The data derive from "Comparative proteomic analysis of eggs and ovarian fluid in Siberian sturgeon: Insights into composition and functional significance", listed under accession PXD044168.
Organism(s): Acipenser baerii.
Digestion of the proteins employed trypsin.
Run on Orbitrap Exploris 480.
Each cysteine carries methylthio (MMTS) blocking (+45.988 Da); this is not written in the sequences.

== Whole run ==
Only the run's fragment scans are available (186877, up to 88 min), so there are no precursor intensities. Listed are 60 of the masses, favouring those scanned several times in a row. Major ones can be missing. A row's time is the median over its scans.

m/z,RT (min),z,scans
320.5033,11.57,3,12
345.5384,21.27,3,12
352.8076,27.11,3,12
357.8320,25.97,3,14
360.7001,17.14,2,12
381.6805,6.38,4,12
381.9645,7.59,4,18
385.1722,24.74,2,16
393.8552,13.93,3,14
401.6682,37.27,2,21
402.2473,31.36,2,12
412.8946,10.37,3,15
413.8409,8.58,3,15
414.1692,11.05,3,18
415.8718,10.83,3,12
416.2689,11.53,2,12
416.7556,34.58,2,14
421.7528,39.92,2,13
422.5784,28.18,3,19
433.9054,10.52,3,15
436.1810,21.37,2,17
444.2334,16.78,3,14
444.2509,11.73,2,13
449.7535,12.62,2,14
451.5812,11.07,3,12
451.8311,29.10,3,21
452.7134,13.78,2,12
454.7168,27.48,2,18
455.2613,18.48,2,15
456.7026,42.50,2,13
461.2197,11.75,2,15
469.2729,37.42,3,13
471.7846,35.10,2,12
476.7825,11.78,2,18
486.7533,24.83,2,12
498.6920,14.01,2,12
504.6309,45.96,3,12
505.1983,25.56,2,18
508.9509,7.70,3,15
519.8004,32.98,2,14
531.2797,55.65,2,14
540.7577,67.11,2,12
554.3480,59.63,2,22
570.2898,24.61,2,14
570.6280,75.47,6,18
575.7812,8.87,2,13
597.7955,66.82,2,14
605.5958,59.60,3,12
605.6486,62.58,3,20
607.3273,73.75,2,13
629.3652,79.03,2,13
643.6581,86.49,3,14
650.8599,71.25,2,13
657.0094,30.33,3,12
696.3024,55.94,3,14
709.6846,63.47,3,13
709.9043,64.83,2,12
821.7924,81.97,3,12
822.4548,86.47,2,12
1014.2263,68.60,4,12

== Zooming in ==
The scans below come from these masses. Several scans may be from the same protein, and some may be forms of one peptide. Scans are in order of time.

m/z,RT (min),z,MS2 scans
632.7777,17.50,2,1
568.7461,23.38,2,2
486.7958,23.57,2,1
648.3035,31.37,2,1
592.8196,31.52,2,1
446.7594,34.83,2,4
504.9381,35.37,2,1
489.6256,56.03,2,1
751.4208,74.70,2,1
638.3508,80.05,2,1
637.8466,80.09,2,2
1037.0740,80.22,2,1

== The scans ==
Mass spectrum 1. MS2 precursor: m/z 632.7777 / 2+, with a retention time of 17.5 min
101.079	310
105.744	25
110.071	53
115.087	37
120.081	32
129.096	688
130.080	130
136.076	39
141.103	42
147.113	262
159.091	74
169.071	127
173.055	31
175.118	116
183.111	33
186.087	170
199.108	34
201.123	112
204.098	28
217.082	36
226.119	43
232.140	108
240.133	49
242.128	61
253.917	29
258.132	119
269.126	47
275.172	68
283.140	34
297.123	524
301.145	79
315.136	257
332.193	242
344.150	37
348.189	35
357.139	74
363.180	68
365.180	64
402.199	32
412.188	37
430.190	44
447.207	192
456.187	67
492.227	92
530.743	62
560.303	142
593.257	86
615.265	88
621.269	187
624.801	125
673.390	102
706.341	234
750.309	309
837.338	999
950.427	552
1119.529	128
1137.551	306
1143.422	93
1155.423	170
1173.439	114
Possible sequences: {"EGQLSEEEMGR": "99%"}
Annotated peaks: y1 (175.118), y2 (232.140), y3 (363.180), y4 (492.227), y5 (621.269), y6 (750.309), y7 (837.338), y8 (950.427), b3 (315.136), y9-H2O 2+ (530.743), b3-H2O (297.123)

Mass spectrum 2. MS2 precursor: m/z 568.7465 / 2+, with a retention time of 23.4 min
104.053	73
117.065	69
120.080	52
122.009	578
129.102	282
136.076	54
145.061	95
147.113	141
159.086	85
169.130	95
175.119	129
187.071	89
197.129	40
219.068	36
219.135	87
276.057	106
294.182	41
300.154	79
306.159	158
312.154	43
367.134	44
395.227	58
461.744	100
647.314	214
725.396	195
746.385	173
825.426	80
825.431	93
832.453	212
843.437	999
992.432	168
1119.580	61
Possible sequences: {"GSCPVDHTFK": "99%"}
Annotated peaks: y1 (147.113), y2 (294.182), y3 (395.227), y5 (647.314), y6 (746.385), y7 (843.437), y8 (992.432), b2 (145.061), y1-H2O (129.102), y7-H2O (825.426), a2 (117.065), internal-PV (197.129), internal-PVD (312.154), F immonium (120.080)

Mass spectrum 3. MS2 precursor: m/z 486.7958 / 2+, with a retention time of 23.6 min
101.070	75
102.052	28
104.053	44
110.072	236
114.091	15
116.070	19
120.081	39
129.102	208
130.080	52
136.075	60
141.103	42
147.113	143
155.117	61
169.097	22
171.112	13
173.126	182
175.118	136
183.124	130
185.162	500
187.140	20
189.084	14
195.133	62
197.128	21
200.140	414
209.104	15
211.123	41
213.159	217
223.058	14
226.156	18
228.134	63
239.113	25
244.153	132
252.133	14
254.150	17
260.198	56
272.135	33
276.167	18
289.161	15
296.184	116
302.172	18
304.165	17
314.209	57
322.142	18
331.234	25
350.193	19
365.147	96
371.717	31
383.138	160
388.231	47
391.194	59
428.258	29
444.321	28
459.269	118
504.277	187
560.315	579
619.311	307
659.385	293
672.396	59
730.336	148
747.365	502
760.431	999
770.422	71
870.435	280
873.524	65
Possible sequences: {"VLTVTAVNR": "99%"}
Annotated peaks: y1 (175.118), y2 (289.161), y3 (388.231), y4 (459.269), y5 (560.315), y6 (659.385), y7 (760.431), y8 (873.524), b2 (213.159), b3 (314.209), y2-NH3 (272.135), y7-H2O 2+ (371.717), y8-H2O 2+ (428.258), a2 (185.162), internal-AV (171.112), internal-TVT (302.172)

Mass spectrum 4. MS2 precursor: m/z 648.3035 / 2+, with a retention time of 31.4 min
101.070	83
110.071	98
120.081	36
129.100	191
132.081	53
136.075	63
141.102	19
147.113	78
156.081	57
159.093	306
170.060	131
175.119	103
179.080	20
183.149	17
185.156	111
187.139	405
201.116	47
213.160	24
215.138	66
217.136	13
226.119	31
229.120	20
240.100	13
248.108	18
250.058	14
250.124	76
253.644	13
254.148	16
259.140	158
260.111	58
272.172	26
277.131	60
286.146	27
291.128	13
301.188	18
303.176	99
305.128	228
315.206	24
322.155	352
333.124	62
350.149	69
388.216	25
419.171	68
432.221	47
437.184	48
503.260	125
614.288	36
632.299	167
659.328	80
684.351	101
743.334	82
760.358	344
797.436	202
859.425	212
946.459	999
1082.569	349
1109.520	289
Possible sequences: {"WYSVQEAEQR": "99%"}
Annotated peaks: y1 (175.119), y2 (303.176), y3 (432.221), y4 (503.260), y5 (632.299), y6 (760.358), y7 (859.425), y8 (946.459), y9 (1109.520), b2 (350.149), b3 (437.184), y5-H2O (614.288), y6-NH3 (743.334), b3-H2O (419.171), a2 (322.155), Q immonium (101.070), Y immonium (136.075), W immonium (159.093)

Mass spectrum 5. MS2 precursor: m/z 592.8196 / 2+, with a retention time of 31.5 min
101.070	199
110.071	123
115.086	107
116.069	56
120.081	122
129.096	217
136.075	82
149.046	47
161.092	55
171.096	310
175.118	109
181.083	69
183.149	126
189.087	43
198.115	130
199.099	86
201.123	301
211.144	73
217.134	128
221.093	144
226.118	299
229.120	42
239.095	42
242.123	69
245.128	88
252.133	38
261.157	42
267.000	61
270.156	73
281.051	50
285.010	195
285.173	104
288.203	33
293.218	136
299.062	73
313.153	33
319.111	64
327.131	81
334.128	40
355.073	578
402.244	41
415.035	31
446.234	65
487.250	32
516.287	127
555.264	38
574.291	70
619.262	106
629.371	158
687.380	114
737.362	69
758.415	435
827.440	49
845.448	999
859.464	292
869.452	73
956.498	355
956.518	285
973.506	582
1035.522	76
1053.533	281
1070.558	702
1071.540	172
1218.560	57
Possible sequences: {"DLPTALQNANK": "98%"}
Annotated peaks: y2 (261.157), y4 (446.234), y5 (574.291), y6 (687.380), y7 (758.415), y8 (859.464), y9 (956.518), b2 (229.120), a2 (201.123), Q immonium (101.070)

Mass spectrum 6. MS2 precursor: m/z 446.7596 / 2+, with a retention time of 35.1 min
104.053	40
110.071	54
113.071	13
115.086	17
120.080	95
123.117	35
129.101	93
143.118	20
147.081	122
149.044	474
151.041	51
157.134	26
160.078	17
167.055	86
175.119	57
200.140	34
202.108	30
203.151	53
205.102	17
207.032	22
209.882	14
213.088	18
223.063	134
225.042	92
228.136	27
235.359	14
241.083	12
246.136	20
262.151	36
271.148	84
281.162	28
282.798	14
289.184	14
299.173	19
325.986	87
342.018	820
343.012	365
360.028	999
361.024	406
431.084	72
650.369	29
Possible sequences: not identified

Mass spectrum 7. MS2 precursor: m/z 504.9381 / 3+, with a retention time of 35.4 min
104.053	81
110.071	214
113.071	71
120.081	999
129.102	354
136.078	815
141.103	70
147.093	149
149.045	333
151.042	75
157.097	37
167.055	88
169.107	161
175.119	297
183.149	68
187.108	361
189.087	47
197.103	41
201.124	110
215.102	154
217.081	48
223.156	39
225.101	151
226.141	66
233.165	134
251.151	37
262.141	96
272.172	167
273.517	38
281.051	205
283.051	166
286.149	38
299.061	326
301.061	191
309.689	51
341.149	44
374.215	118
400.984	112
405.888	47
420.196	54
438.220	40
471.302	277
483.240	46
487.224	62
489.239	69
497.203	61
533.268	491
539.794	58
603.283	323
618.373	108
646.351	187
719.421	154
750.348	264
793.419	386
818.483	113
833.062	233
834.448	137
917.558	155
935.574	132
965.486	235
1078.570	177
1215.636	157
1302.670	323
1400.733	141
Possible sequences: {"LPSHLMDTFAKPR": "99%"}
Annotated peaks: y1 (175.119), y2 (272.172), y4 (471.302), y5 (618.373), y5 2+ (309.689), y6 (719.421), y7 (834.448), y8 (965.486), y9 (1078.570), y9 2+ (539.794), y10 (1215.636), y11 (1302.670), a2 (183.149), M immonium (104.053), H immonium (110.071), F immonium (120.081)

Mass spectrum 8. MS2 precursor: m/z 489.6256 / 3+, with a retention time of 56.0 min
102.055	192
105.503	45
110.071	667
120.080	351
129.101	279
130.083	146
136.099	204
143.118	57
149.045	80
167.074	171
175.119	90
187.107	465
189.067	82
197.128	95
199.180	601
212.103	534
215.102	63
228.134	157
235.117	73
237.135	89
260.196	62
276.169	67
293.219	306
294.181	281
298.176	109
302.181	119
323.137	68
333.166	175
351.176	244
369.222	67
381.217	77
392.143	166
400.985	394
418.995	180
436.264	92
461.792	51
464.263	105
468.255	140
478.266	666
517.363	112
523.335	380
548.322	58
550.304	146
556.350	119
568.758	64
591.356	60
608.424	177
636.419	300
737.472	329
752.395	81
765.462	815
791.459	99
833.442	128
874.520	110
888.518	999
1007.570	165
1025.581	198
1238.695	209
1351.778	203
Possible sequences: {"LLNVHPSLLPSFK isolated at M+2": "99%"}
Annotated peaks: y2 (294.181), y3 (381.217), y4 (478.266), y5 (591.356), y7 (791.459), y8 (888.518), y9 (1025.581), y11 (1238.695), y12 (1351.778), b8 (874.520), y1-H2O (129.101), y2-H2O (276.169), y9-H2O (1007.570), a2 (199.180), internal-PSL (298.176), internal-NVH (351.176), internal-LNVH (464.263), H immonium (110.071), F immonium (120.080)

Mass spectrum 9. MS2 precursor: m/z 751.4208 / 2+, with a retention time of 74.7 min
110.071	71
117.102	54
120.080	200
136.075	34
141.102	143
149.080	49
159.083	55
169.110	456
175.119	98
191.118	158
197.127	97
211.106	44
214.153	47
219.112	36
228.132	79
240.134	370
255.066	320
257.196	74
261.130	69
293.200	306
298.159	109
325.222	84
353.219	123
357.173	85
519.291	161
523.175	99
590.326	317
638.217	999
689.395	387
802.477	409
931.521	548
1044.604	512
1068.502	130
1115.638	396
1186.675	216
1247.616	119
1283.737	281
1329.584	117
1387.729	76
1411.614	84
Possible sequences: {"AFPAALELVASGTVR": "99%"}
Annotated peaks: y1 (175.119), y5 (519.291), y6 (590.326), y7 (689.395), y8 (802.477), y9 (931.521), y10 (1044.604), y11 (1115.638), y12 (1186.675), y13 (1283.737), b2 (219.112), b3-H2O (298.159), a2 (191.118), internal-PAA (240.134), internal-PAAL (353.219), F immonium (120.080)

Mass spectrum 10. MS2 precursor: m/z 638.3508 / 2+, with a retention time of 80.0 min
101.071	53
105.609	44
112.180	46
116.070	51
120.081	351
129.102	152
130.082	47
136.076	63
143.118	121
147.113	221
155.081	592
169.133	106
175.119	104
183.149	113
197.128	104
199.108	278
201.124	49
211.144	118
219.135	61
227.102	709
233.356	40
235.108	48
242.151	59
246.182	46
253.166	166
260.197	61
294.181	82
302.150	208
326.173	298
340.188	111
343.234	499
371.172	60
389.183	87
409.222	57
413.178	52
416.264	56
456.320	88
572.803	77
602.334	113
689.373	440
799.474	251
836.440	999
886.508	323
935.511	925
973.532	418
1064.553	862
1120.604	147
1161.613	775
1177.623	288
Possible sequences: {"IPEVFSWLQR isolated at M+1": "99%"}
Annotated peaks: y1 (175.119), y3 (416.264), y4 (602.334), y5 (689.373), y6 (836.440), y7 (935.511), y8 (1064.553), y9 (1161.613), b2 (211.144), b3 (340.188), a2 (183.149), internal-PE-CO (199.108), internal-PE (227.102), internal-FS (235.108), internal-LQ (242.151), internal-PEV (326.173), Q immonium (101.071), F immonium (120.081)

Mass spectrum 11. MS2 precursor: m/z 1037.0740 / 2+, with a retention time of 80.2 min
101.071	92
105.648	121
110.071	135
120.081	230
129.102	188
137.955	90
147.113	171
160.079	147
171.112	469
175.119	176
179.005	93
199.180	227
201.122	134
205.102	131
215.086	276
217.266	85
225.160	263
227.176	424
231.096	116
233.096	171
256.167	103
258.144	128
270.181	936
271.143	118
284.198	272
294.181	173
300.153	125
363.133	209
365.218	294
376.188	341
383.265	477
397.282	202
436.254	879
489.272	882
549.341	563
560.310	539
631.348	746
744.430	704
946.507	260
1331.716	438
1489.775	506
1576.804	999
Possible sequences: {"VAVLISGTGTNLQALMEQVK isolated at M+1": "90%"}
Annotated peaks: y1 (147.113), y8 (946.507), y12 (1331.716), y14 (1489.775), y15 (1576.804), b2 (171.112), b3 (270.181), b4 (383.265), y1-H2O (129.102), internal-ISG (258.144), internal-AVL (284.198), internal-AVLI (397.282), Q immonium (101.071)

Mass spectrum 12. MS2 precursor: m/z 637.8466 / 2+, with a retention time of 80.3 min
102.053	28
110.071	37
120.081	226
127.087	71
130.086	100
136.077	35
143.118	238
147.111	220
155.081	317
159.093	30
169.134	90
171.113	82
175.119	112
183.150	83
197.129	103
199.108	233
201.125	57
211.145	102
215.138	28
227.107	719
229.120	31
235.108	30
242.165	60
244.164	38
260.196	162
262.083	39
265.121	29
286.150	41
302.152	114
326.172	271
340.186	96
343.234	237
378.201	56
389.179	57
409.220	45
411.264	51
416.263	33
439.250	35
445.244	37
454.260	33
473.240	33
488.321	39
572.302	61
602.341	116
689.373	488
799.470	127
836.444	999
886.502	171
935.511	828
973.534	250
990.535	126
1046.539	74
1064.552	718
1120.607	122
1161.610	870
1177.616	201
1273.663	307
Possible sequences: {"IPEVFSWLQR": "99%"}
Annotated peaks: y1 (175.119), y3 (416.263), y4 (602.341), y5 (689.373), y6 (836.444), y7 (935.511), y8 (1064.552), y9 (1161.610), b2 (211.145), b3 (340.186), y2-NH3 (286.150), y8-H2O (1046.539), y9-H2O 2+ (572.302), a2 (183.150), internal-EV-CO (201.125), internal-EV (229.120), internal-FS (235.108), internal-PEV (326.172), internal-PEVF (473.240), F immonium (120.081), W immonium (159.093)

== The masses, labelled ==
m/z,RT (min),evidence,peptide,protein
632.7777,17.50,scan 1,EGQLSEEEMGR,Trifunctional purine biosynthetic protein adenosine-3 (A0A662YLE8)
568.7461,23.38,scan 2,GSCPVDHTFK,TECTA
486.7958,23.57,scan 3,VLTVTAVNR,Trifunctional purine biosynthetic protein adenosine-3 (A0A662YLE8)
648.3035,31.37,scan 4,WYSVQEAEQR,TECTA
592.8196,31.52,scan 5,DLPTALQNANK,Trifunctional purine biosynthetic protein adenosine-3 (A0A662YLE8)
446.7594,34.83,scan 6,unassigned,-
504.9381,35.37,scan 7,LPSHLMDTFAKPR,TECTA
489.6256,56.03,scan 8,LLNVHPSLLPSFK isolated at M+2,Trifunctional purine biosynthetic protein adenosine-3 (A0A662YLE8)
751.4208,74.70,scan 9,AFPAALELVASGTVR,Trifunctional purine biosynthetic protein adenosine-3 (A0A662YLE8)
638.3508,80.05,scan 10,IPEVFSWLQR isolated at M+1,Trifunctional purine biosynthetic protein adenosine-3 (A0A662YLE8)
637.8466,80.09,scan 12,IPEVFSWLQR,Trifunctional purine biosynthetic protein adenosine-3 (A0A662YLE8)
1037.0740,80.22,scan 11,VAVLISGTGTNLQALMEQVK isolated at M+1,Trifunctional purine biosynthetic protein adenosine-3 (A0A662YLE8)

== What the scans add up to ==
- Scans 1, 3, 5, 8, 9, 10, 11 and 12: 7 peptides of Trifunctional purine biosynthetic protein adenosine-3 (EOD39_14517, A0A662YLE8, Acipenser ruthenus). These scans cover residues 354-373, 677-697, 776-795, 877-889 and 949-963 of its 978 residues.
- Scans 2, 4 and 7: 3 peptides of Uromodulin-like 1 (TECTA, A0AAD8DIN8, Acipenser oxyrinchus). These scans cover residues 402-414 and 750-769 of its 904 residues.